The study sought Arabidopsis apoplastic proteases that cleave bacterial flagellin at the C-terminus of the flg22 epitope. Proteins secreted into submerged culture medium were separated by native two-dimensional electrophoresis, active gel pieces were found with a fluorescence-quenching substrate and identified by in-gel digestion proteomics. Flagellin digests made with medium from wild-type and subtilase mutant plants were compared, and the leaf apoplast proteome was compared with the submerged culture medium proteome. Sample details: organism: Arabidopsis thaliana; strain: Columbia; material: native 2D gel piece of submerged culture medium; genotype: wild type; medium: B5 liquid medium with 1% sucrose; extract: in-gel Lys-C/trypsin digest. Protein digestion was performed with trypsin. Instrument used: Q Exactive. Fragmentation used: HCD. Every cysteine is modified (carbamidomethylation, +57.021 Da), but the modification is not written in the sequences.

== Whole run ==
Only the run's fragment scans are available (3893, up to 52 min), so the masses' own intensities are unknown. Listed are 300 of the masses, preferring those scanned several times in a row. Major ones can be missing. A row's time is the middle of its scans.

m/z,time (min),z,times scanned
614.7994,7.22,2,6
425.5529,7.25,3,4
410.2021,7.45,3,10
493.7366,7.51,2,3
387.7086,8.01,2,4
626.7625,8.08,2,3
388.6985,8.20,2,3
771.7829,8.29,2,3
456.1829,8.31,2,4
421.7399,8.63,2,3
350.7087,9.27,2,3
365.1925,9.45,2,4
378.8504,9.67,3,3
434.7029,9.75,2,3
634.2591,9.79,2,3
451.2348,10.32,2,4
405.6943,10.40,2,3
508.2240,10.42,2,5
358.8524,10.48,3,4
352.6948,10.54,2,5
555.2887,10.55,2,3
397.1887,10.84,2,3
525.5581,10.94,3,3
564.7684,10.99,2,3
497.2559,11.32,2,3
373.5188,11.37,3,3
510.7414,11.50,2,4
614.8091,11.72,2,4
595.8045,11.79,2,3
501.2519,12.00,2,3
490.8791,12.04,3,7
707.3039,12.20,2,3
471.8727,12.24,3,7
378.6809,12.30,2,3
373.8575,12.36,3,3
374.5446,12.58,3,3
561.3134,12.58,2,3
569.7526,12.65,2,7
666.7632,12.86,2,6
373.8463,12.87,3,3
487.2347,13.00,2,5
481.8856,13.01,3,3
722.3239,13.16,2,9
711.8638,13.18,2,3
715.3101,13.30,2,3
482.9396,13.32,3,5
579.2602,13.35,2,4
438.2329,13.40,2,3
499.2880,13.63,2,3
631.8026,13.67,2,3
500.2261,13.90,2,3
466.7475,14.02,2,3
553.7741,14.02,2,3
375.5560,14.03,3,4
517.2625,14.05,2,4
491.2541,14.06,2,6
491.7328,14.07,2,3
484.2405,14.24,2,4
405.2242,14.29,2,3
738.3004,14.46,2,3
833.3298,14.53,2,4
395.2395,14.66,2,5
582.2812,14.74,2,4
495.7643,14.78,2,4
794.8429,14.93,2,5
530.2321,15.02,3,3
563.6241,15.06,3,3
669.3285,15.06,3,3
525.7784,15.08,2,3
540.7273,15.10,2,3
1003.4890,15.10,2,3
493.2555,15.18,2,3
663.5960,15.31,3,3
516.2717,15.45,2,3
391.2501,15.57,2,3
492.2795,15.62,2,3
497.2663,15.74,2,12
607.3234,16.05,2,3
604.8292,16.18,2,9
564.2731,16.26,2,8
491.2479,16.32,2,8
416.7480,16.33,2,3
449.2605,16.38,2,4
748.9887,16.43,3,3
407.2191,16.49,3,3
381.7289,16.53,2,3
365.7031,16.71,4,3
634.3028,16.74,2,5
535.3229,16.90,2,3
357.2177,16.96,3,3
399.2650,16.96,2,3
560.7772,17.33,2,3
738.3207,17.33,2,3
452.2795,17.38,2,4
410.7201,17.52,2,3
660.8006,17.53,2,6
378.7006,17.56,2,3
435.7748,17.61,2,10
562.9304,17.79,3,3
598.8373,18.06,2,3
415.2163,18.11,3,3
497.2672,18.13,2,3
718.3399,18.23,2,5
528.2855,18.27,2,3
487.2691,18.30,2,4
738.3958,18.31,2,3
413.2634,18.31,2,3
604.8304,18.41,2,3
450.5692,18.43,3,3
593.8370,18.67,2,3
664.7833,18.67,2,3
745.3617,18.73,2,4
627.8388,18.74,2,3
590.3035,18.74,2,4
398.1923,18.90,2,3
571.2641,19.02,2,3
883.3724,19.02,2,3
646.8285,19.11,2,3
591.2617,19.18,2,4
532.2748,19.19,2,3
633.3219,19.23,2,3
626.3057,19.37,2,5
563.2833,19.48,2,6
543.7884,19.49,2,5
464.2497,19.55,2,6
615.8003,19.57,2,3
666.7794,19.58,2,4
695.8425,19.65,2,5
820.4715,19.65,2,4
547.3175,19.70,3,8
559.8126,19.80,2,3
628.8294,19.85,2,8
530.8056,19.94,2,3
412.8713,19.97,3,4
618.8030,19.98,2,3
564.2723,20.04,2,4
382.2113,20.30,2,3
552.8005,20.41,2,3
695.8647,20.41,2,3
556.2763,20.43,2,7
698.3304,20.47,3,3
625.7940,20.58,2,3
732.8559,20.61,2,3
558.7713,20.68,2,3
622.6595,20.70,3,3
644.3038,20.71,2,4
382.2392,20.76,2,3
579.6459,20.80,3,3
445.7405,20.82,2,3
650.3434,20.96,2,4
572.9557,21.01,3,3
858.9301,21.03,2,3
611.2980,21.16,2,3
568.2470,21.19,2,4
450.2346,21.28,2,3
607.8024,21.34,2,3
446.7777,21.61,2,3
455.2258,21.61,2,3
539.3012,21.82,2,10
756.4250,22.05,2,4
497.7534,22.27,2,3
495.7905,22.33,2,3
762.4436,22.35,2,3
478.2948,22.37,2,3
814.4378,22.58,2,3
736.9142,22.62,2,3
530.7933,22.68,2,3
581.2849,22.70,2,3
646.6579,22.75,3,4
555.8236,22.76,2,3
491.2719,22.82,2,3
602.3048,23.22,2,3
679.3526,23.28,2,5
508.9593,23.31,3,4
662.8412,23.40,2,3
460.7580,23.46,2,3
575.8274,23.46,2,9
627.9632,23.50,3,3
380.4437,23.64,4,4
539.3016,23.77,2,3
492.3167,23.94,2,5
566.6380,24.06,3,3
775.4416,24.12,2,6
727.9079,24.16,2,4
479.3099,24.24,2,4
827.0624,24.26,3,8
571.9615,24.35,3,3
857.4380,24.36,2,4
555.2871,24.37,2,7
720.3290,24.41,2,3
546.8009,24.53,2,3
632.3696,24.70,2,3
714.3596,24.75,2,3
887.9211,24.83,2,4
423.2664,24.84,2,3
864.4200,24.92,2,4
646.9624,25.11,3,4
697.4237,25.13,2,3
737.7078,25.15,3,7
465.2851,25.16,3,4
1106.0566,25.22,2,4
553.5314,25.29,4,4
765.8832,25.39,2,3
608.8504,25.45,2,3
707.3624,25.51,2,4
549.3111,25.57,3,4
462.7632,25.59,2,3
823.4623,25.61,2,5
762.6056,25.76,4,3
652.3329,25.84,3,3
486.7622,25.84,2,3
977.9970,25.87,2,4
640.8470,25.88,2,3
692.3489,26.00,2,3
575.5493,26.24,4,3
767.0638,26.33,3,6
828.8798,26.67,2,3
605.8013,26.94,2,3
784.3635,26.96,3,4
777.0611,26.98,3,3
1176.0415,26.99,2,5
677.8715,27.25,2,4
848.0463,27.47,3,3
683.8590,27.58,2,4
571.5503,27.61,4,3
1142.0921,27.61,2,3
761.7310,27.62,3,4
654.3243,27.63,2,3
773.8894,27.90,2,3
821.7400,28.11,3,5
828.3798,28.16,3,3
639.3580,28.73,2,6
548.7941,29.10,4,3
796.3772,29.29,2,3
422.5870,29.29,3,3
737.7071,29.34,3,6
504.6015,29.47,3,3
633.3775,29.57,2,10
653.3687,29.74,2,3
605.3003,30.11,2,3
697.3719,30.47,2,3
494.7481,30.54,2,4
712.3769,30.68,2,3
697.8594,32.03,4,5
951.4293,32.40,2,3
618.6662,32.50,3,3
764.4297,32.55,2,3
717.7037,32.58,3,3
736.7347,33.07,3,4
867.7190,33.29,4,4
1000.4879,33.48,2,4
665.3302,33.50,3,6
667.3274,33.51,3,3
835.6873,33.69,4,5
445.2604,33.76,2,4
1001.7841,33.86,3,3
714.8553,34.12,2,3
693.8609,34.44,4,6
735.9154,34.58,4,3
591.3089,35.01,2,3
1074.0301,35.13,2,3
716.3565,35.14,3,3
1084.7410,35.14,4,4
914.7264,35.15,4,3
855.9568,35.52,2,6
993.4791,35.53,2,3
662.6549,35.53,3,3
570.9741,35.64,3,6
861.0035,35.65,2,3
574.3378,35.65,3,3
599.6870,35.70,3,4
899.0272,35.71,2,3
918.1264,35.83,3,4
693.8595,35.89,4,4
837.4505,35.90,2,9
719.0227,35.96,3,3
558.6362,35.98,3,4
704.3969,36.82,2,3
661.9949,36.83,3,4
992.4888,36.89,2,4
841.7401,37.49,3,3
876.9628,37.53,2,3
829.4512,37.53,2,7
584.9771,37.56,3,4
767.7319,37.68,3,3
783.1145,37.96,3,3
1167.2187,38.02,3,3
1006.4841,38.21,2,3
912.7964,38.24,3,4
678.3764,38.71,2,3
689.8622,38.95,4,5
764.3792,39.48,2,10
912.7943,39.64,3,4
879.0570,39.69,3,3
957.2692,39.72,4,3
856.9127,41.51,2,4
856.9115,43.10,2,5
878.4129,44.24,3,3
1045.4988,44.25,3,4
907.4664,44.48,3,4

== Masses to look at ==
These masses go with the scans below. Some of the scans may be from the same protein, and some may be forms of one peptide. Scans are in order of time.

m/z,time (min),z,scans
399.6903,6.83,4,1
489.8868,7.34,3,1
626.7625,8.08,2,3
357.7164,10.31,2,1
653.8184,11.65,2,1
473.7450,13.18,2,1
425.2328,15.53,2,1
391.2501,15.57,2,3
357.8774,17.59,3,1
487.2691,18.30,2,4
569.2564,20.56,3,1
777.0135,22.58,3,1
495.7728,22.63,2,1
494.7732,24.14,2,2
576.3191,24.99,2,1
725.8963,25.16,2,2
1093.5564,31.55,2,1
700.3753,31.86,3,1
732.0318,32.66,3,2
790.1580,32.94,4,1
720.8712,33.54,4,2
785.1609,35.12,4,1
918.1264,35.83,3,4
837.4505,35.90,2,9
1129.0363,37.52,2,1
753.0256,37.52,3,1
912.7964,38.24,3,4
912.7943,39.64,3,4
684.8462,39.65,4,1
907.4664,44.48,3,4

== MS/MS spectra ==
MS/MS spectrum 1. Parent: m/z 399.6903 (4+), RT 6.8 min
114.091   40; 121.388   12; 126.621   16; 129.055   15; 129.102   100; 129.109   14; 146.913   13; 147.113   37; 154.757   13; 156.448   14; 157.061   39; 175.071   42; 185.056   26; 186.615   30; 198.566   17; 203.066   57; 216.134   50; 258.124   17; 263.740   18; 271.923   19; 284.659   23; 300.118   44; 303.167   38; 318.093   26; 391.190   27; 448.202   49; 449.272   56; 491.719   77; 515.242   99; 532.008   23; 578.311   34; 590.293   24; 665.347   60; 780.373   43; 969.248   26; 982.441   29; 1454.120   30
Marked peaks: 147.113 is y1 +K; 449.272 is y4 +SSK; 578.311 is y5 +E; 665.347 is y6 +S; 780.373 is y7 +D; 448.202 is y8++ +D; 982.441 is y9 +S; 491.719 is y9++; 216.134 is b2 +SK; 303.167 is b3 +S; 515.242 is b5 +PD; 258.124 is b5++; 129.102 is y1-H2O; 157.061 is internal SS-H2O; 175.071 is internal SS; 185.056 is internal SD-H2O; 203.066 is internal SD; 300.118 is internal SPD; 318.093 is internal SDD
Proposed sequence: SKSPDVSDDSESSKK, confident
Protein: Fasciclin-like arabinogalactan protein 13 (FLA13, Q9FFH6, Arabidopsis thaliana)

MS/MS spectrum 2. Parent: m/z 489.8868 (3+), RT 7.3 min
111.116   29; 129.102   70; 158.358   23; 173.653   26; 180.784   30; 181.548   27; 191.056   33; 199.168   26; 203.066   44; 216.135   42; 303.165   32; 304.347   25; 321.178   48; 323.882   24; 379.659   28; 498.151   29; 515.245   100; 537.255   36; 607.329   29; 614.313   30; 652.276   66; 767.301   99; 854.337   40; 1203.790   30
Compared with scan 1, the neutral mass is about 128.09 Da lighter. Recurring here: that scan's b2, b3 and b5. Shifted by that mass: that scan's y4 to 321.178 (y3 here), y6 to 537.255 (y5 here), y7 to 652.276 (y6 here), y9 to 854.337 (y8 here).
Marked peaks: 321.178 is y3 +SSK; 537.255 is y5 +SE; 652.276 is y6 +D; 767.301 is y7 +D; 854.337 is y8 +S; 216.135 is b2 +SK; 303.165 is b3 +S; 515.245 is b5 +PD; 614.313 is b6 +V; 129.102 is y1-H2O; 203.066 is internal SD
Proposed sequence: SKSPDVSDDSESSK, confident
Protein: Fasciclin-like arabinogalactan protein 13 (FLA13, Q9FFH6, Arabidopsis thaliana)

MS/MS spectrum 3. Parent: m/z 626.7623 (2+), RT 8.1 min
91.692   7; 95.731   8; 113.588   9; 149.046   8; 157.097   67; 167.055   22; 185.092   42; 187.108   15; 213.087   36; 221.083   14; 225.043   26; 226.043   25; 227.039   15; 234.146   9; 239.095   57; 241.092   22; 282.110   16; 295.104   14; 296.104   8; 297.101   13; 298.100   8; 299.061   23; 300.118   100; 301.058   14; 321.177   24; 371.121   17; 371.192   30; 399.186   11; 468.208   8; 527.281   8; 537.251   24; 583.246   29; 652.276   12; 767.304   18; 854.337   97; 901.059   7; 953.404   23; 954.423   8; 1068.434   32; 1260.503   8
Against scan 2, the neutral mass is about 215.13 Da lighter. Shared peaks include scan 2's y3, y5, y6, y7 and y8. Moved by the same mass: scan 2's b5 to 300.118 (b3 here), b6 to 399.186 (b4 here).
Marked peaks: 234.146 is y2 +SK; 321.177 is y3 +S; 537.251 is y5 +SE; 652.276 is y6 +D; 767.304 is y7 +D; 854.337 is y8 +S; 953.404 is y9 +V; 1068.434 is y10 +D; 583.246 is y11++ +P; 185.092 is b2 +SP; 300.118 is b3 +D; 399.186 is b4 +V; 282.110 is b3-H2O; 468.208 is b5-H2O; 157.097 is a2; 371.192 is a4; 187.108 is internal VS; 213.087 is internal PD
Proposed sequence: SPDVSDDSESSK, confident
Protein: Fasciclin-like arabinogalactan protein 13 (FLA13, Q9FFH6, Arabidopsis thaliana)

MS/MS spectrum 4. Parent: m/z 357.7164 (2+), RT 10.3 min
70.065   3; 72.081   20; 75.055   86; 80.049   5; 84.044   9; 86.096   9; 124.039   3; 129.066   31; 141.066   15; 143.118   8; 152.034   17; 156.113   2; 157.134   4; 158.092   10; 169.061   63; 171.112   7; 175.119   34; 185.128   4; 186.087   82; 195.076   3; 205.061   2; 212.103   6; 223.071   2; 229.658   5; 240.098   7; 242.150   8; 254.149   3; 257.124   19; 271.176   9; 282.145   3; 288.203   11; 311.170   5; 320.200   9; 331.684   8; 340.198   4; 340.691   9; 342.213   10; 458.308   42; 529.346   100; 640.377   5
Marked peaks: none made
Proposed sequence: none found

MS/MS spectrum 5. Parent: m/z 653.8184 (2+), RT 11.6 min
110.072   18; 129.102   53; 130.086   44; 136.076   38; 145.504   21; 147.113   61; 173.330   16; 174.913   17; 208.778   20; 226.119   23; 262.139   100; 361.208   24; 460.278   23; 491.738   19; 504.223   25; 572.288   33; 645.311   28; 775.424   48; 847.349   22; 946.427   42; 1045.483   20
Marked peaks: 147.113 is y1 +K; 262.139 is y2 +D; 361.208 is y3 +V; 460.278 is y4 +V; 775.424 is y7 +TVD; 572.288 is y11++; 847.349 is b8; 946.427 is b9 +V; 1045.483 is b10 +V; 129.102 is y1-H2O; 130.086 is y1-NH3; 491.738 is y9-NH3++; 645.311 is precursor-NH3++; 110.072 is Imm-H; 136.076 is Imm-Y
Proposed sequence: YGSSHTVDVVDK, confident
Protein: Uclacyanin-2 (At2g44790, O80517, Arabidopsis thaliana)

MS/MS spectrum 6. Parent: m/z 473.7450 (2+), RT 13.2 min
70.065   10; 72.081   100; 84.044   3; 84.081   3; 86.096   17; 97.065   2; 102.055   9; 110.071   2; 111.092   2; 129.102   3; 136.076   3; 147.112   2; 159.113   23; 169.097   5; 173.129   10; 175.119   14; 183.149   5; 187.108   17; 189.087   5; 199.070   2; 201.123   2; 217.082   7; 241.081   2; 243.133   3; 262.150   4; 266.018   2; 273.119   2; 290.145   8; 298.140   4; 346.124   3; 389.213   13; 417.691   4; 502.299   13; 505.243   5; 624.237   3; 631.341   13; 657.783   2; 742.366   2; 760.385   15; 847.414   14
Marked peaks: 175.119 is y1 +R; 290.145 is y2 +D; 389.213 is y3 +V; 502.299 is y4 +L; 631.341 is y5 +E; 760.385 is y6 +E; 847.414 is y7 +S; 187.108 is b2 +VS; 273.119 is y2-NH3; 742.366 is y6-H2O; 169.097 is b2-H2O; 298.140 is b3-H2O; 159.113 is a2; 189.087 is internal SE-CO; 199.070 is internal SE-H2O; 217.082 is internal SE; 243.133 is internal EL; 346.124 is internal SEE; 72.081 is Imm-V; 84.044 is Imm-E-H2O; 86.096 is Imm-L/I; 102.055 is Imm-E
Proposed sequence: VSEELVDR, confident
Protein: Probable beta-D-xylosidase 6 (BXL6, Q9LXA8, Arabidopsis thaliana)

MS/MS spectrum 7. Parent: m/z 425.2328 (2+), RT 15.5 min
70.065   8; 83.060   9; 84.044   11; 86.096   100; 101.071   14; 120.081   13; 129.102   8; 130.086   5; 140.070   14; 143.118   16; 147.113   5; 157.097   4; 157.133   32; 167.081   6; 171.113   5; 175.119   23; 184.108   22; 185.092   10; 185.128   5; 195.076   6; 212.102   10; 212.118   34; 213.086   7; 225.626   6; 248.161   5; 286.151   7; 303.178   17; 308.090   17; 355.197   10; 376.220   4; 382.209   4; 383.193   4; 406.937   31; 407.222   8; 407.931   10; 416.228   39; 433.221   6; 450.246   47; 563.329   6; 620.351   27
Marked peaks: 175.119 is y1 +R; 303.178 is y2 +Q; 450.246 is y3 +F; 563.329 is y4 +L; 620.351 is y5 +G; 286.151 is y2-NH3; 433.221 is y3-NH3; 212.102 is b2-H2O; 213.086 is b2-NH3; 382.209 is b4-H2O; 383.193 is b4-NH3; 101.071 is a1; 416.228 is precursor-H2O++; 143.118 is internal GL-CO; 171.113 is internal GL; 84.044 is Imm-Q-NH3; 86.096 is Imm-L/I; 120.081 is Imm-F
Proposed sequence: QTGLFQR, confident
Protein: Eukaryotic aspartyl protease family protein (At3g51350, F4J3C0, Arabidopsis thaliana)

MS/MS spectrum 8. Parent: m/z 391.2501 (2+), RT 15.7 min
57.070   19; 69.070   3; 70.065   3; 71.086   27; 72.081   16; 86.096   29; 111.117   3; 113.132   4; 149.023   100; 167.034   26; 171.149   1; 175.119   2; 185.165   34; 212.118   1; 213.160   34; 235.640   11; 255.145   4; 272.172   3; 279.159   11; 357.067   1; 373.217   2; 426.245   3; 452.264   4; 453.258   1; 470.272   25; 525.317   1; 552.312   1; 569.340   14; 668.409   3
Marked peaks: 175.119 is y1 +R; 272.172 is y2 +P; 373.217 is y3 +T; 470.272 is y4 +P; 235.640 is y4++; 569.340 is y5 +V; 668.409 is y6 +V; 213.160 is b2 +IV; 255.145 is y2-NH3; 452.264 is y4-H2O; 552.312 is y5-NH3; 185.165 is a2; 70.065 is Imm-P; 72.081 is Imm-V; 86.096 is Imm-L/I
Proposed sequence: IVVPTPR, confident
Protein: hypothetical protein (At3g16670, A0A384L9I5, Arabidopsis thaliana)

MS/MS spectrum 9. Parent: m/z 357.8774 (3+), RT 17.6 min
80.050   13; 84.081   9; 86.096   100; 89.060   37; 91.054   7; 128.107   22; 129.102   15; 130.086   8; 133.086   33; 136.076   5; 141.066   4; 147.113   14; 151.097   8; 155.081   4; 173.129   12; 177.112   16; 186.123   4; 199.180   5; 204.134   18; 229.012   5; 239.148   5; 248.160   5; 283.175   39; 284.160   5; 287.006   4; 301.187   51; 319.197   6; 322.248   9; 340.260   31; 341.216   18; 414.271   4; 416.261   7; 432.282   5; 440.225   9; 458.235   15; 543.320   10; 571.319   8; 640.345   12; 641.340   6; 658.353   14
Marked peaks: 147.113 is y1 +K; 204.134 is y2 +G; 301.187 is y3 +P; 151.097 is y3++; 414.271 is y4 +L; 458.235 is b4; 571.319 is b5 +L; 658.353 is b6 +S; 129.102 is y1-H2O; 130.086 is y1-NH3; 186.123 is y2-H2O; 283.175 is y3-H2O; 284.160 is y3-NH3; 440.225 is b4-H2O; 640.345 is b6-H2O; 155.081 is internal PG; 84.081 is Imm-K-NH3; 86.096 is Imm-L/I
Proposed sequence: DRVSLSLPGK, confident
Protein: Probable beta-D-xylosidase 6 (BXL6, Q9LXA8, Arabidopsis thaliana)

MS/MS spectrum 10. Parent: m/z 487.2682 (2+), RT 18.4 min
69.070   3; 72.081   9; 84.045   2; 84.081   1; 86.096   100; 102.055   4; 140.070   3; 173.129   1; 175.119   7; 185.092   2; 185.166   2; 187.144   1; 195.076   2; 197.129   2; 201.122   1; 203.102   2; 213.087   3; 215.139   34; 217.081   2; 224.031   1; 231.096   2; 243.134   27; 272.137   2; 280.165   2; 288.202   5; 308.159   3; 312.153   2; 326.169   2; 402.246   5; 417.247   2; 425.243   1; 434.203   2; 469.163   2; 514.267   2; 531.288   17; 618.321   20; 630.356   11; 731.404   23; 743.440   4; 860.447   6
Marked peaks: 175.119 is y1 +R; 402.246 is y3 +LN; 531.288 is y4 +E; 618.321 is y5 +S; 731.404 is y6 +I; 860.447 is y7 +E; 243.134 is b2 +IE; 272.137 is y2-NH3; 514.267 is y4-NH3; 425.243 is b4-H2O; 215.139 is a2; 173.129 is internal IS-CO; 201.122 is internal IS; 217.081 is internal SE; 84.045 is Imm-E-H2O; 86.096 is Imm-L/I; 102.055 is Imm-E
Proposed sequence: IEISELNR, leaning; ETIVNELR, doubtful
Different peptides fit this precursor.
Protein: Keratin, type II cytoskeletal 1 (KRT1, P04264, Homo sapiens) (or a close relative), a common contaminant, if the peptide is right

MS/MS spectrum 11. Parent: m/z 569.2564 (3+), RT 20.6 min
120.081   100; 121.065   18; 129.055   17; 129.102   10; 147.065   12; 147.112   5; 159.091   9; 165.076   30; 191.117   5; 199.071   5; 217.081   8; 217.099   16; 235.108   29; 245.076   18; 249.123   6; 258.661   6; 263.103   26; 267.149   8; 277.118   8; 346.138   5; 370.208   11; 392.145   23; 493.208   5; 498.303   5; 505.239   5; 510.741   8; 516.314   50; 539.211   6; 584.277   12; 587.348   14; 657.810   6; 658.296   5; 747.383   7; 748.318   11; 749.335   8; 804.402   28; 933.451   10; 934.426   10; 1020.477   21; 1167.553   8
Marked peaks: 147.112 is y1 +K; 804.402 is y7; 657.810 is y11++; 277.118 is b2 +EF; 392.145 is b3 +D; 505.239 is b4 +I; 129.102 is y1-H2O; 1020.477 is y9-H2O; 510.741 is y9-H2O++; 249.123 is a2; 120.081 is Imm-F
Proposed sequence: EFDIYM[+15.9949]SDITNVDK, tentative; FEDVASRFSDCSSAK, doubtful
Different peptides fit this precursor.
Protein: Uncharacterized protein LOC107764142 (LOC107764142, A0AC58SUJ4, Nicotiana tabacum), if the peptide is right

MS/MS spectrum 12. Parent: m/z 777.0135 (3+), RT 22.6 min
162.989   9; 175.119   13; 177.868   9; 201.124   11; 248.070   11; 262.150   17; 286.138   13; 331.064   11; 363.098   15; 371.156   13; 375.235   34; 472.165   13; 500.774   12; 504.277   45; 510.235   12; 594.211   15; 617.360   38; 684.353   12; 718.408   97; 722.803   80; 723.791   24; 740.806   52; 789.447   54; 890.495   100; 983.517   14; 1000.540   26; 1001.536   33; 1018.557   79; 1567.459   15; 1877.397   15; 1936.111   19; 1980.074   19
Marked peaks: 175.119 is y1 +R; 262.150 is y2 +S; 375.235 is y3 +I; 504.277 is y4 +E; 617.360 is y5 +L; 718.408 is y6 +T; 789.447 is y7 +A; 890.495 is y8 +T; 1018.557 is y9 +Q; 286.138 is b3 +GDI; 1000.540 is y9-H2O; 500.774 is y9-H2O++; 201.124 is internal IS; 248.070 is internal SC; 363.098 is internal CSD; 1001.536 is y9-H2O iso1
Proposed sequence: GDISETSCSDCVQTATLEISR, confident
Protein: Cysteine-rich repeat secretory protein 4 (CRRSP4, Q9CAC7, Arabidopsis thaliana)

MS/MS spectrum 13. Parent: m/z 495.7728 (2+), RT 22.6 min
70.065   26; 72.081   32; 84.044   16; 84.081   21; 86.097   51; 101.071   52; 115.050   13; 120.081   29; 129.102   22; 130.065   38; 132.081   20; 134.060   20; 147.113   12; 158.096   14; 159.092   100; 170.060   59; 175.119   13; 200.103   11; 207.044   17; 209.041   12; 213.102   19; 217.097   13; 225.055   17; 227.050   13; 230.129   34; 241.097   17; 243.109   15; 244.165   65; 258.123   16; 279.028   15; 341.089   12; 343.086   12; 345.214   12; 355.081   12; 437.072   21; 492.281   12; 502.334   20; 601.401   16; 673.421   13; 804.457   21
Marked peaks: 147.113 is y1 +K; 244.165 is y2 +P; 345.214 is y3 +T; 492.281 is y4 +F; 804.457 is y7 +AQI; 258.123 is b2 +WA; 129.102 is y1-H2O; 230.129 is a2; 70.065 is Imm-P; 84.044 is Imm-Q-NH3; 84.081 is Imm-K-NH3; 86.097 is Imm-L/I; 101.071 is Imm-Q; 120.081 is Imm-F; 159.092 is Imm-W
Proposed sequence: WAQIFTPK, confident
Protein: Cysteine-rich repeat secretory protein 4 (CRRSP4, Q9CAC7, Arabidopsis thaliana)

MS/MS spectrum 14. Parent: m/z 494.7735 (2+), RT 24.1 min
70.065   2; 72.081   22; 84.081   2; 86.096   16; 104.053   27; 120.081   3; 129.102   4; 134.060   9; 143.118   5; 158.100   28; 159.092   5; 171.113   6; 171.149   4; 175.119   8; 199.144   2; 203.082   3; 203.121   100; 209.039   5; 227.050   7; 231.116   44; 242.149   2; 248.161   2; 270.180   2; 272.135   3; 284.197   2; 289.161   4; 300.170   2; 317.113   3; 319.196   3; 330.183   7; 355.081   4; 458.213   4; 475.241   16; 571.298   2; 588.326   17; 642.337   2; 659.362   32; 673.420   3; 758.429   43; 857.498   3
Marked peaks: 175.119 is y1 +R; 289.161 is y2 +N; 475.241 is y3 +W; 588.326 is y4 +L; 659.362 is y5 +A; 758.429 is y6 +V; 857.498 is y7 +V; 231.116 is b2 +MV; 330.183 is b3 +V; 272.135 is y2-NH3; 458.213 is y3-NH3; 571.298 is y4-NH3; 642.337 is y5-NH3; 203.121 is a2; 143.118 is internal VA-CO; 171.113 is internal VA; 171.149 is internal VV-CO; 199.144 is internal VV; 270.180 is internal VVA; 284.197 is internal VAL; 300.170 is internal LW; 72.081 is Imm-V; 86.096 is Imm-L/I; 104.053 is Imm-M; 159.092 is Imm-W
Proposed sequence: MVVALWNR, confident
Protein: Alpha-galactosidase 3 (AGAL3, Q8VXZ7, Arabidopsis thaliana)

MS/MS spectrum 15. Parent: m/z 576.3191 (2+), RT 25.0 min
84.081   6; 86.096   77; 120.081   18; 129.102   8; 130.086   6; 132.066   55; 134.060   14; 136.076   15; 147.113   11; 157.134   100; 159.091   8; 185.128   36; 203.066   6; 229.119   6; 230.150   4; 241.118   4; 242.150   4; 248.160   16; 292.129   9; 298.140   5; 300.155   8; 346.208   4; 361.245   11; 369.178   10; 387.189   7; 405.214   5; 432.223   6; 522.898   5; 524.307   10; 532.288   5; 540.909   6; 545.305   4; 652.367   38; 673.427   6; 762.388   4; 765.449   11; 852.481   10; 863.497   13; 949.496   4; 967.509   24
Marked peaks: 147.113 is y1 +K; 652.367 is y6; 765.449 is y7 +L; 852.481 is y8 +S; 300.155 is b3 +[+42.0106]-AVS; 387.189 is b4 +S; 129.102 is y1-H2O; 130.086 is y1-NH3; 369.178 is b4-H2O; 185.128 is a2; 84.081 is Imm-K-NH3; 86.096 is Imm-L/I; 120.081 is Imm-F
Proposed sequence: [+42.0106]-AVSSLAFSSLK, fairly confident
Protein: peptidylprolyl isomerase (LOC107808853, A0A1S4BJ46, Nicotiana tabacum)

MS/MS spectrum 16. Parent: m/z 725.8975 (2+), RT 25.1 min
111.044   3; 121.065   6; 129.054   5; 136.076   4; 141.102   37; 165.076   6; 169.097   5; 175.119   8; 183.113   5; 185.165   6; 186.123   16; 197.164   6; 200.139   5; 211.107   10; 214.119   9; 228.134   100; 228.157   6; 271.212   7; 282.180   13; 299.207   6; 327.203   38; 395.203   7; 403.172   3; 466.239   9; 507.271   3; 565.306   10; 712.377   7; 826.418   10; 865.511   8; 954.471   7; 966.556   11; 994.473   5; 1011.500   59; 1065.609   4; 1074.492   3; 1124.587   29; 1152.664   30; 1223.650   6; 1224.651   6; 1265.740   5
Marked peaks: 175.119 is y1 +R; 395.203 is y3 +GY; 466.239 is y4 +A; 565.306 is y5 +V; 712.377 is y6 +F; 826.418 is y7 +N; 954.471 is y8 +Q; 1011.500 is y9 +G; 1124.587 is y10 +I; 1223.650 is y11 +V; 228.134 is b2 +IN; 327.203 is b3 +V; 994.473 is y9-NH3; 211.107 is b2-NH3; 200.139 is a2; 299.207 is a3; 186.123 is internal NV-CO; 214.119 is internal NV; 136.076 is Imm-Y; 1224.651 is y11 iso1
Proposed sequence: INVIGQNFVAGYR, fairly confident
Protein: Eukaryotic aspartyl protease family protein (At3g51350, F4J3C0, Arabidopsis thaliana)

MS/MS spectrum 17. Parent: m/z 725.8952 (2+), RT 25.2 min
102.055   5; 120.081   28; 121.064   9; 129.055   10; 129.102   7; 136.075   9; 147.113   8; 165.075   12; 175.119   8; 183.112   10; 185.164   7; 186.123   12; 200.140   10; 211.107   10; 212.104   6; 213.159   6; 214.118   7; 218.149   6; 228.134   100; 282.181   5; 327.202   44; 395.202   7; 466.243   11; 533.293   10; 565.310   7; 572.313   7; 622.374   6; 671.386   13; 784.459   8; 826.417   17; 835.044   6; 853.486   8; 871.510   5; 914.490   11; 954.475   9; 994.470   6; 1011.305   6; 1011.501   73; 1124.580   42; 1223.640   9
Same precursor as scan 16 and at about the same time. Shared peaks include that scan's y3, y4, y5, y7, y8, y9, y10 and y11.
Marked peaks: 175.119 is y1 +R; 395.202 is y3 +GY; 466.243 is y4 +A; 565.310 is y5 +V; 826.417 is y7 +NF; 954.475 is y8 +Q; 1011.501 is y9 +G; 1124.580 is y10 +I; 1223.640 is y11 +V; 228.134 is b2 +IN; 327.202 is b3 +V; 994.470 is y9-NH3; 211.107 is b2-NH3; 200.140 is a2; 185.164 is internal VI-CO; 186.123 is internal NV-CO; 213.159 is internal VI; 214.118 is internal NV; 120.081 is Imm-F; 136.075 is Imm-Y
Proposed sequence: INVIGQNFVAGYR, confident
Protein: Eukaryotic aspartyl protease family protein (At3g51350, F4J3C0, Arabidopsis thaliana)

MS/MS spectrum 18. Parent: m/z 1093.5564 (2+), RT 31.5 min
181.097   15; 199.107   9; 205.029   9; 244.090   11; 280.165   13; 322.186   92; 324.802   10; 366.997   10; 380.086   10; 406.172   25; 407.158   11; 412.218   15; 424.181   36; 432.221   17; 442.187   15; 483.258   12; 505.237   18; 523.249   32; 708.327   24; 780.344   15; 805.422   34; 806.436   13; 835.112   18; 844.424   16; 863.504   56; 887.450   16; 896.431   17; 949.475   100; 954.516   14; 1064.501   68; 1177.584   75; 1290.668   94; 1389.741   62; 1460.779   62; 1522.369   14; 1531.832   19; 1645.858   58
Marked peaks: 322.186 is y2 +FR; 805.422 is y7; 949.475 is y9 +GS; 1064.501 is y10 +D; 1177.584 is y11 +L; 1290.668 is y12 +I; 1389.741 is y13 +V; 1460.779 is y14 +A; 1531.832 is y15 +A; 1645.858 is y16 +N; 244.090 is b2 +EN; 442.187 is b4 +PT; 424.181 is b4-H2O; 523.249 is b5-H2O; 708.327 is b7-H2O; 780.344 is b8-NH3; 181.097 is internal PT-H2O; 199.107 is internal PT; 412.218 is internal NPTV; 483.258 is internal PTVNA
Proposed sequence: ENPTVNAAVILDGSPVTADFR, confident
Protein: Protease inhibitor (At2g38870, Q9ZV18, Arabidopsis thaliana)

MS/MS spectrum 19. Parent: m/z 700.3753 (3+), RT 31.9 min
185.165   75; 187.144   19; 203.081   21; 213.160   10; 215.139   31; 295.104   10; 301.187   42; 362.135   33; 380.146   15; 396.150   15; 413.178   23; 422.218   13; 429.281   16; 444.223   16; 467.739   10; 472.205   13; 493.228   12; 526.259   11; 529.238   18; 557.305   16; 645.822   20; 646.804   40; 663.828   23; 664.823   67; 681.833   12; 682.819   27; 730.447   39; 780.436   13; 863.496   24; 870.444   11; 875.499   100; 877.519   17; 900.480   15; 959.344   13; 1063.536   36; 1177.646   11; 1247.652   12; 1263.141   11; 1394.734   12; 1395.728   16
Marked peaks: 301.187 is y3 +PGK; 429.281 is y4 +K; 900.480 is y8; 1063.536 is y9 +Y; 1247.652 is y11 +AL; 1394.734 is y12 +F; 213.160 is b2 +VI; 185.165 is a2; 362.135 is internal DTY-H2O; 380.146 is internal DTY; 472.205 is internal DENL; 493.228 is internal IDTY; 1395.728 is y12 iso1
Proposed sequence: VIDTYLFALYDENLKPGK, fairly confident
Protein: glucan endo-1,3-beta-D-glucosidase (AN1_LOCUS24460, A0A654G7V6, Arabidopsis thaliana)

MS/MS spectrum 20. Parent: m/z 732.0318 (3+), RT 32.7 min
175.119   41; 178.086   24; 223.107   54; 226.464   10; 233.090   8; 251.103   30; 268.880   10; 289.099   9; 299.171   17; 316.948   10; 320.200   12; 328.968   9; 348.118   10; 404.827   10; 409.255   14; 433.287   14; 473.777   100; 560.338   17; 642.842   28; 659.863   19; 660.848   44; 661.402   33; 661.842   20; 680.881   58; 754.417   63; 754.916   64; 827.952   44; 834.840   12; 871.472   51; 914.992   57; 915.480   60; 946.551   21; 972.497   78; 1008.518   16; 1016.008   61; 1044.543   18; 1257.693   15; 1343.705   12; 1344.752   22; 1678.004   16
Marked peaks: 175.119 is y1 +R; 661.402 is y5; 409.255 is y6++ +R; 946.551 is y7 +E; 473.777 is y7++; 680.881 is y11++; 754.417 is y12++ +F; 827.952 is y13++ +F; 871.472 is y14++ +S; 914.992 is y15++ +S; 972.497 is y16++ +D; 1016.008 is y17++ +S; 251.103 is b2 +YS; 1044.543 is y8-NH3; 233.090 is b2-H2O; 348.118 is b3-H2O; 223.107 is a2; 754.916 is y12++ iso1
Proposed sequence: YSDSSFFSLVDERPYIIR, confident
Protein: Cysteine-rich repeat secretory protein 4 (CRRSP4, Q9CAC7, Arabidopsis thaliana)

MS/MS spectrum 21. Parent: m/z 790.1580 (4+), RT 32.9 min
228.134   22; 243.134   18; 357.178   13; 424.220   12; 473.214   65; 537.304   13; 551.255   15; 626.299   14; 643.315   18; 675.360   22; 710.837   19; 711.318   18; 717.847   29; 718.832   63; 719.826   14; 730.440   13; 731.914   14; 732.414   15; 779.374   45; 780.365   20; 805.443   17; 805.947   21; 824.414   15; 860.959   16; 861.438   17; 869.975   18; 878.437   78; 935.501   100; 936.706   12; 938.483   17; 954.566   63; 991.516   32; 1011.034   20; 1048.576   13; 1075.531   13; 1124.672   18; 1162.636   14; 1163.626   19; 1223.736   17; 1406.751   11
Marked peaks: none made
Proposed sequence: unidentified

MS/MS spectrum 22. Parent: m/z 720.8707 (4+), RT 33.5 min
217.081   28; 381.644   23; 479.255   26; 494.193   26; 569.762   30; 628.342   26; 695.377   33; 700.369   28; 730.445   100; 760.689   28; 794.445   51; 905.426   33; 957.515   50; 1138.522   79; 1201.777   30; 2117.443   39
Marked peaks: 1138.522 is y9; 569.762 is y9++; 695.377 is b6; 794.445 is b7 +V; 957.515 is b8 +Y; 479.255 is b8++; 700.369 is b12-H2O++
Proposed sequence: QERPLAVYVVDM[+15.9949]VLLPEEM[+15.9949]FGERK, tentative
Protein: Fasciclin-like arabinogalactan protein 13 (FLA13, Q9FFH6, Arabidopsis thaliana), if the peptide is right

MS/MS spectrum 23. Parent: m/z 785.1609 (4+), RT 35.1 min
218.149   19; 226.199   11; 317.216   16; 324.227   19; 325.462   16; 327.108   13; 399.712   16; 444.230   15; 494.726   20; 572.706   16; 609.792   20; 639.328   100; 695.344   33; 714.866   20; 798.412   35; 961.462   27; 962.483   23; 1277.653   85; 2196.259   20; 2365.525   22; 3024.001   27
Marked peaks: 218.149 is y2 +AK; 317.216 is y3 +V; 1277.653 is y13; 639.328 is y13++; 798.412 is b7; 961.462 is b8 +Y; 324.227 is internal PLL
Proposed sequence: IPSSWVQYYTPLLAIQPPSGHDAADIVAK, tentative
Protein: Alkaline-phosphatase-like family protein (At4g29680, Q9SU83, Arabidopsis thaliana), if the peptide is right

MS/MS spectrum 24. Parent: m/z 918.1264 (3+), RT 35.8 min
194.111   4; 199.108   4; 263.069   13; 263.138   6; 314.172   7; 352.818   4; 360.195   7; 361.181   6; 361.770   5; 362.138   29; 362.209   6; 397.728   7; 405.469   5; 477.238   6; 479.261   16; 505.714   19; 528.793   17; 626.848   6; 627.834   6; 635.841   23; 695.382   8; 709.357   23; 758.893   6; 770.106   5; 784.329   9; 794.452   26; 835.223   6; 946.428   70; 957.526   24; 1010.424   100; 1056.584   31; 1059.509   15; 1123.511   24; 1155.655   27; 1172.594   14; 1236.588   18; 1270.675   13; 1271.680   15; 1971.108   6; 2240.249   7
Marked peaks: 361.181 is y3 +GER; 784.329 is y6 +EM[+15.9949]F; 1010.424 is y8 +PE; 505.714 is y8++; 1123.511 is y9 +L; 1236.588 is y10 +L; 695.382 is b6; 794.452 is b7 +V; 397.728 is b7++; 479.261 is b8++ +Y; 1056.584 is b9 +V; 528.793 is b9++; 1155.655 is b10 +V; 1270.675 is b11 +D; 635.841 is b11++; 709.357 is b12++ +M[+15.9949]; 758.893 is b13++ +V; 946.428 is y8-CH4SO; 1059.509 is y9-CH4SO; 1172.594 is y10-CH4SO; 263.069 is internal DM[+15.9949]; 263.138 is internal VY; 314.172 is internal VVD; 360.195 is internal M[+15.9949]VL; 362.138 is internal VDM[+15.9949]; 362.209 is internal VYV; 1271.680 is b11 iso1
Proposed sequence: QERPLAVYVVDM[+15.9949]VLLPEEM[+15.9949]FGER, confident
Protein: Fasciclin-like arabinogalactan protein 13 (FLA13, Q9FFH6, Arabidopsis thaliana)

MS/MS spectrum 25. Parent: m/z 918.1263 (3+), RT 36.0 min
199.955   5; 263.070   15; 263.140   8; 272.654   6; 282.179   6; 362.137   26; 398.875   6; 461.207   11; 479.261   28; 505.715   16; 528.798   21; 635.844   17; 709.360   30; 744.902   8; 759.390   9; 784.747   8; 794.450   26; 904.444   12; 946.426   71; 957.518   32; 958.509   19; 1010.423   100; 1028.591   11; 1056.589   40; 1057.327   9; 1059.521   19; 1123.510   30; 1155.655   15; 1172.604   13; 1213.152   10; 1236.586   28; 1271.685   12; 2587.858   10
Same precursor as scan 24 and at about the same time. The peaks in common include that scan's b9++, b10, b11++, b12++, y8, y8++, y9 and y10.
Marked peaks: 1010.423 is y8; 505.715 is y8++; 1123.510 is y9 +L; 1236.586 is y10 +L; 794.450 is b7; 957.518 is b8 +Y; 479.261 is b8++; 1056.589 is b9 +V; 528.798 is b9++; 1155.655 is b10 +V; 635.844 is b11++ +D; 709.360 is b12++ +M[+15.9949]; 946.426 is y8-CH4SO; 1028.591 is a9; 263.070 is internal DM[+15.9949]; 263.140 is internal VY; 282.179 is internal PLA; 362.137 is internal VDM[+15.9949]; 461.207 is internal VVDM[+15.9949]
Proposed sequence: QERPLAVYVVDM[+15.9949]VLLPEEM[+15.9949]FGER, fairly confident
Protein: Fasciclin-like arabinogalactan protein 13 (FLA13, Q9FFH6, Arabidopsis thaliana)

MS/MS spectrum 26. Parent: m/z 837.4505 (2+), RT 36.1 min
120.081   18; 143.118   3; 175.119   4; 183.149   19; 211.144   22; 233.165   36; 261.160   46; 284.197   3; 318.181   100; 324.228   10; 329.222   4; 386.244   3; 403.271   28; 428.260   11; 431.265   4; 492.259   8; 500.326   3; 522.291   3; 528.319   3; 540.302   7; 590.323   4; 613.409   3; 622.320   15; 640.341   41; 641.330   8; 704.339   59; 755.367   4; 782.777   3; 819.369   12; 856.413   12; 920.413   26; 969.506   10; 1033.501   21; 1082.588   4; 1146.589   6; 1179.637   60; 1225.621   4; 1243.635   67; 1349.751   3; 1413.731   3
Marked peaks: 175.119 is y1 +R; 492.259 is y4 +M[+15.9949]VA; 704.339 is y6 +PD; 819.369 is y7 +D; 920.413 is y8 +T; 1033.501 is y9 +L; 1146.589 is y10 +L; 1243.635 is y11 +P; 622.320 is y11++; 1413.731 is y13 +GL; 261.160 is b2 +FL; 318.181 is b3 +G; 431.265 is b4 +L; 528.319 is b5 +P; 428.260 is y4-CH4SO; 640.341 is y6-CH4SO; 755.367 is y7-CH4SO; 856.413 is y8-CH4SO; 969.506 is y9-CH4SO; 1082.588 is y10-CH4SO; 1179.637 is y11-CH4SO; 1225.621 is y11-H2O; 590.323 is y11-CH4SO++; 233.165 is a2; 403.271 is a4; 500.326 is a5; 183.149 is internal LP-CO; 211.144 is internal LP; 284.197 is internal LGL; 324.228 is internal LPL; 540.302 is internal PLLTD; 120.081 is Imm-F
Proposed sequence: FLGLPLLTDPDM[+15.9949]VAR, confident
Protein: Endochitinase At2g43620 (At2g43620, O22841, Arabidopsis thaliana)

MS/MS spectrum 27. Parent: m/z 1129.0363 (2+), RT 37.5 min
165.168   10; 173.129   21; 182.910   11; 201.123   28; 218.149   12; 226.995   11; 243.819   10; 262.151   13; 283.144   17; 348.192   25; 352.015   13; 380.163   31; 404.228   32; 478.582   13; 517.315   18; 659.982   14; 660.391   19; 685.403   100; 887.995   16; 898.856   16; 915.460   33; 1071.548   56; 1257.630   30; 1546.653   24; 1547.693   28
Marked peaks: 218.149 is y2 +AK; 404.228 is y3 +W; 517.315 is y4 +L; 685.403 is y6 +PA; 915.460 is y8 +DD; 1071.548 is y10 +GV; 1257.630 is y11 +W; 201.123 is b2 +SI; 348.192 is b3 +F; 173.129 is a2
Proposed sequence: SIFYSLCEWGVDDPALWAK, confident
Protein: Alpha-galactosidase 3 (AGAL3, Q8VXZ7, Arabidopsis thaliana)

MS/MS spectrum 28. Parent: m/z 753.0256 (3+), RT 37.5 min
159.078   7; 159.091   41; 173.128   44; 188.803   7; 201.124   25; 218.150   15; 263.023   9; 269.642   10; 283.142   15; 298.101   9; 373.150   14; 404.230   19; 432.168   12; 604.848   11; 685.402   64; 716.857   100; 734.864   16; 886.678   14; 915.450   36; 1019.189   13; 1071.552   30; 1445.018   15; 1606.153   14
Same neutral mass as scan 27, at another charge and at about the same time. Recurring here: that scan's b2, y2, y3, y6, y8 and y10.
Marked peaks: 218.150 is y2 +AK; 404.230 is y3 +W; 685.402 is y6 +PAL; 915.450 is y8 +DD; 1071.552 is y10 +GV; 201.124 is b2 +SI; 173.128 is a2; 373.150 is internal EWG; 159.091 is Imm-W
Proposed sequence: SIFYSLCEWGVDDPALWAK, fairly confident
Protein: Alpha-galactosidase 3 (AGAL3, Q8VXZ7, Arabidopsis thaliana)

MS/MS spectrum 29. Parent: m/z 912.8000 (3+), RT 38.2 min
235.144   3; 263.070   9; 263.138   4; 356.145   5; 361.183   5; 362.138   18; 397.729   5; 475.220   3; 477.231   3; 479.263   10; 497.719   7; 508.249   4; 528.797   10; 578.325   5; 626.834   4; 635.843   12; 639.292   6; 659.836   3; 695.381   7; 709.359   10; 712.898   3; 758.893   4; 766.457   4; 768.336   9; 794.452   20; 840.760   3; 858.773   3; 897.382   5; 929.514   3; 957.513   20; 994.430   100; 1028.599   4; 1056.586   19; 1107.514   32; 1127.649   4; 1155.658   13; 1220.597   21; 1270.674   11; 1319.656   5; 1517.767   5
Compared with scan 25, this peptide measures about 15.98 Da lighter. Shared peaks include scan 25's b7, b8, b8++, b9, b9++, b10, b11++ and b12++. Shifted by that mass, divided by the ion's charge: that scan's y8 to 994.430, y8++ to 497.719, y9 to 1107.514, y10 to 1220.597.
Marked peaks: 361.183 is y3 +GER; 508.249 is y4 +F; 639.292 is y5 +M; 768.336 is y6 +E; 897.382 is y7 +E; 994.430 is y8 +P; 497.719 is y8++; 1107.514 is y9 +L; 1220.597 is y10 +L; 1319.656 is y11 +V; 695.381 is b6; 794.452 is b7 +V; 397.729 is b7++; 957.513 is b8 +Y; 479.263 is b8++; 1056.586 is b9 +V; 528.797 is b9++; 1155.658 is b10 +V; 578.325 is b10++; 1270.674 is b11 +D; 635.843 is b11++; 709.359 is b12++ +M[+15.9949]; 758.893 is b13++ +V; 626.834 is b11-H2O++; 766.457 is a7; 929.514 is a8; 235.144 is internal VY-CO; 263.070 is internal DM[+15.9949]; 263.138 is internal VY; 356.145 is internal PEE; 362.138 is internal VDM[+15.9949]; 475.220 is internal DM[+15.9949]VL; 477.231 is internal YVVD
Proposed sequence: QERPLAVYVVDM[+15.9949]VLLPEEMFGER, confident
Protein: Fasciclin-like arabinogalactan protein 13 (FLA13, Q9FFH6, Arabidopsis thaliana)

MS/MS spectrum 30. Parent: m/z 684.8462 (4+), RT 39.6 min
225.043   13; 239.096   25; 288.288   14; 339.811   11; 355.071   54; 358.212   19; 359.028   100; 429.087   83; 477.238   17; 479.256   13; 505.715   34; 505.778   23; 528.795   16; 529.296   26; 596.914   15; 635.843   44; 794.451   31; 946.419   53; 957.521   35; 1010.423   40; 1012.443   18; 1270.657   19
Same neutral mass as scan 29, at another charge. A modification may sit on another residue here, which would move the fragments between the two sites. Recurring here: that scan's b7, b8, b8++, b9++ and b11++.
Marked peaks: 1010.423 is y8; 505.715 is y8++; 794.451 is b7; 957.521 is b8 +Y; 479.256 is b8++; 528.795 is b9++ +V; 635.843 is b11++ +VD; 946.419 is y8-CH4SO; 477.238 is internal YVVD
Proposed sequence: QERPLAVYVVDMVLLPEEM[+15.9949]FGER, tentative
Protein: Fasciclin-like arabinogalactan protein 13 (FLA13, Q9FFH6, Arabidopsis thaliana), if the peptide is right

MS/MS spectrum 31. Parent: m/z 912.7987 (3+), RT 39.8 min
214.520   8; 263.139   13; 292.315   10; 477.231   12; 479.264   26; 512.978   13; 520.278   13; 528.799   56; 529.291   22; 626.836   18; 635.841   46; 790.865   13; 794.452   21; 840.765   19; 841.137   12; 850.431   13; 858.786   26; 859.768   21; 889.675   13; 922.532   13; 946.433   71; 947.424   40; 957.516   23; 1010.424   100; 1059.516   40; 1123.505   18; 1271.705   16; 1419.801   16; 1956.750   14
The same precursor as scan 29, but 2 min later. A modification may sit on another residue here, which would move the fragments between the two sites. Recurring here: that scan's b7, b8, b8++, b9++ and b11++.
Marked peaks: 1010.424 is y8; 1123.505 is y9 +L; 794.452 is b7; 957.516 is b8 +Y; 479.264 is b8++; 528.799 is b9++ +V; 635.841 is b11++ +VD; 946.433 is y8-CH4SO; 1059.516 is y9-CH4SO; 520.278 is b9-NH3++; 626.836 is b11-H2O++; 263.139 is internal VY; 477.231 is internal YVVD
Proposed sequence: QERPLAVYVVDMVLLPEEM[+15.9949]FGER, fairly confident
Protein: Fasciclin-like arabinogalactan protein 13 (FLA13, Q9FFH6, Arabidopsis thaliana)

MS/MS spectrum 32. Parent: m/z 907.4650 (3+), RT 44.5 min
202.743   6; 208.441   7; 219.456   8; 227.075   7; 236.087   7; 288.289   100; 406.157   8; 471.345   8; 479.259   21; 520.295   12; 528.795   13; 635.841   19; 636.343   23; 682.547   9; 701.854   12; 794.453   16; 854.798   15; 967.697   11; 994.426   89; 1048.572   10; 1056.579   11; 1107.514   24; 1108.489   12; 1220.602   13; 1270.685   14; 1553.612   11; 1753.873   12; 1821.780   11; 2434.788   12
Relative to scan 31, the neutral mass is about 16.00 Da lighter. The peaks in common include that scan's b7, b8++, b9++ and b11++. Moved by the same mass: scan 31's y8 to 994.426, y9 to 1107.514.
Marked peaks: 994.426 is y8; 1107.514 is y9 +L; 1220.602 is y10 +L; 794.453 is b7; 479.259 is b8++ +Y; 1056.579 is b9 +V; 528.795 is b9++; 1270.685 is b11 +VD; 635.841 is b11++; 636.343 is b11++ iso1
Proposed sequence: QERPLAVYVVDMVLLPEEMFGER, fairly confident
Protein: Fasciclin-like arabinogalactan protein 13 (FLA13, Q9FFH6, Arabidopsis thaliana)

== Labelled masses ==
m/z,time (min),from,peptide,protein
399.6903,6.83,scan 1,SKSPDVSDDSESSKK,FLA13
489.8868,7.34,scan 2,SKSPDVSDDSESSK,FLA13
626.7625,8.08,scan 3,SPDVSDDSESSK,FLA13
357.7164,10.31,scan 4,no label,-
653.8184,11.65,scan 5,YGSSHTVDVVDK,At2g44790
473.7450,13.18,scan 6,VSEELVDR,BXL6
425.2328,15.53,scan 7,QTGLFQR,Eukaryotic aspartyl protease family protein (F4J3C0)
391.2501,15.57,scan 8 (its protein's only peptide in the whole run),IVVPTPR,hypothetical protein (A0A384L9I5) (rests on one peptide)
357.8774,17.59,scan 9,DRVSLSLPGK,BXL6
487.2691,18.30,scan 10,IEISELNR (uncertain),"KRT1 of Homo sapiens (or a close relative), a contaminant, if the peptide is right"
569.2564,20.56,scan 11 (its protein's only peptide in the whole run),EFDIYM[+15.9949]SDITNVDK (uncertain),"Uncharacterized protein LOC107764142 (A0AC58SUJ4), if the peptide is right (rests on one peptide)"
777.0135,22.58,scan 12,GDISETSCSDCVQTATLEISR,CRRSP4
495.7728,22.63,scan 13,WAQIFTPK,CRRSP4
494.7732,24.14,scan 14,MVVALWNR,AGAL3
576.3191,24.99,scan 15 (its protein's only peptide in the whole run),[+42.0106]-AVSSLAFSSLK,peptidylprolyl isomerase (A0A1S4BJ46) (rests on one peptide)
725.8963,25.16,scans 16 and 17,INVIGQNFVAGYR,Eukaryotic aspartyl protease family protein (F4J3C0)
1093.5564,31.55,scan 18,ENPTVNAAVILDGSPVTADFR,Protease inhibitor (Q9ZV18)
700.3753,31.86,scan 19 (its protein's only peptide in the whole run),VIDTYLFALYDENLKPGK,"glucan endo-1,3-beta-D-glucosidase (A0A654G7V6) (rests on one peptide)"
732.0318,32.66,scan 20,YSDSSFFSLVDERPYIIR,CRRSP4
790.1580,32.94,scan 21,no label,-
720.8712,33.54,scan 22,QERPLAVYVVDM[+15.9949]VLLPEEM[+15.9949]FGERK (uncertain),"FLA13, if the peptide is right"
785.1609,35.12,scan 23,IPSSWVQYYTPLLAIQPPSGHDAADIVAK (uncertain),"Alkaline-phosphatase-like family protein (Q9SU83), if the peptide is right"
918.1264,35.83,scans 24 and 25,QERPLAVYVVDM[+15.9949]VLLPEEM[+15.9949]FGER,FLA13
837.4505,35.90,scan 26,FLGLPLLTDPDM[+15.9949]VAR,At2g43620
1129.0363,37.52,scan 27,SIFYSLCEWGVDDPALWAK,AGAL3
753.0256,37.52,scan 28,SIFYSLCEWGVDDPALWAK,AGAL3
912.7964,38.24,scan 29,QERPLAVYVVDM[+15.9949]VLLPEEMFGER,FLA13
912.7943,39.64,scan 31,QERPLAVYVVDMVLLPEEM[+15.9949]FGER,FLA13
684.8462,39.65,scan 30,QERPLAVYVVDMVLLPEEM[+15.9949]FGER (uncertain),"FLA13, if the peptide is right"
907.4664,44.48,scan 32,QERPLAVYVVDMVLLPEEMFGER,FLA13

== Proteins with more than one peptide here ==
- Scans 1, 2, 3, 24, 25, 29, 31 and 32: 4 peptides of Fasciclin-like arabinogalactan protein 13 (FLA13, Q9FFH6, Arabidopsis thaliana). These scans cover residues 166-188 and 199-213 of its 247 residues. Scans 22 and 30 may belong here too.
- Scans 6 and 9: 2 peptides of Probable beta-D-xylosidase 6 (BXL6, Q9LXA8, Arabidopsis thaliana). These scans cover residues 359-366 and 519-528 of its 792 residues.
- Scans 7, 16 and 17: 2 peptides of Eukaryotic aspartyl protease family protein (At3g51350, F4J3C0, Arabidopsis thaliana). These scans cover residues 230-236 and 423-435 of its 528 residues.
- Scans 12, 13 and 20: 3 peptides of Cysteine-rich repeat secretory protein 4 (CRRSP4, Q9CAC7, Arabidopsis thaliana). These scans cover residues 93-113, 132-149 and 239-246 of its 305 residues.
- Scans 14, 27 and 28: 2 peptides of Alpha-galactosidase 3 (AGAL3, Q8VXZ7, Arabidopsis thaliana). These scans cover residues 219-237 and 365-372 of its 437 residues.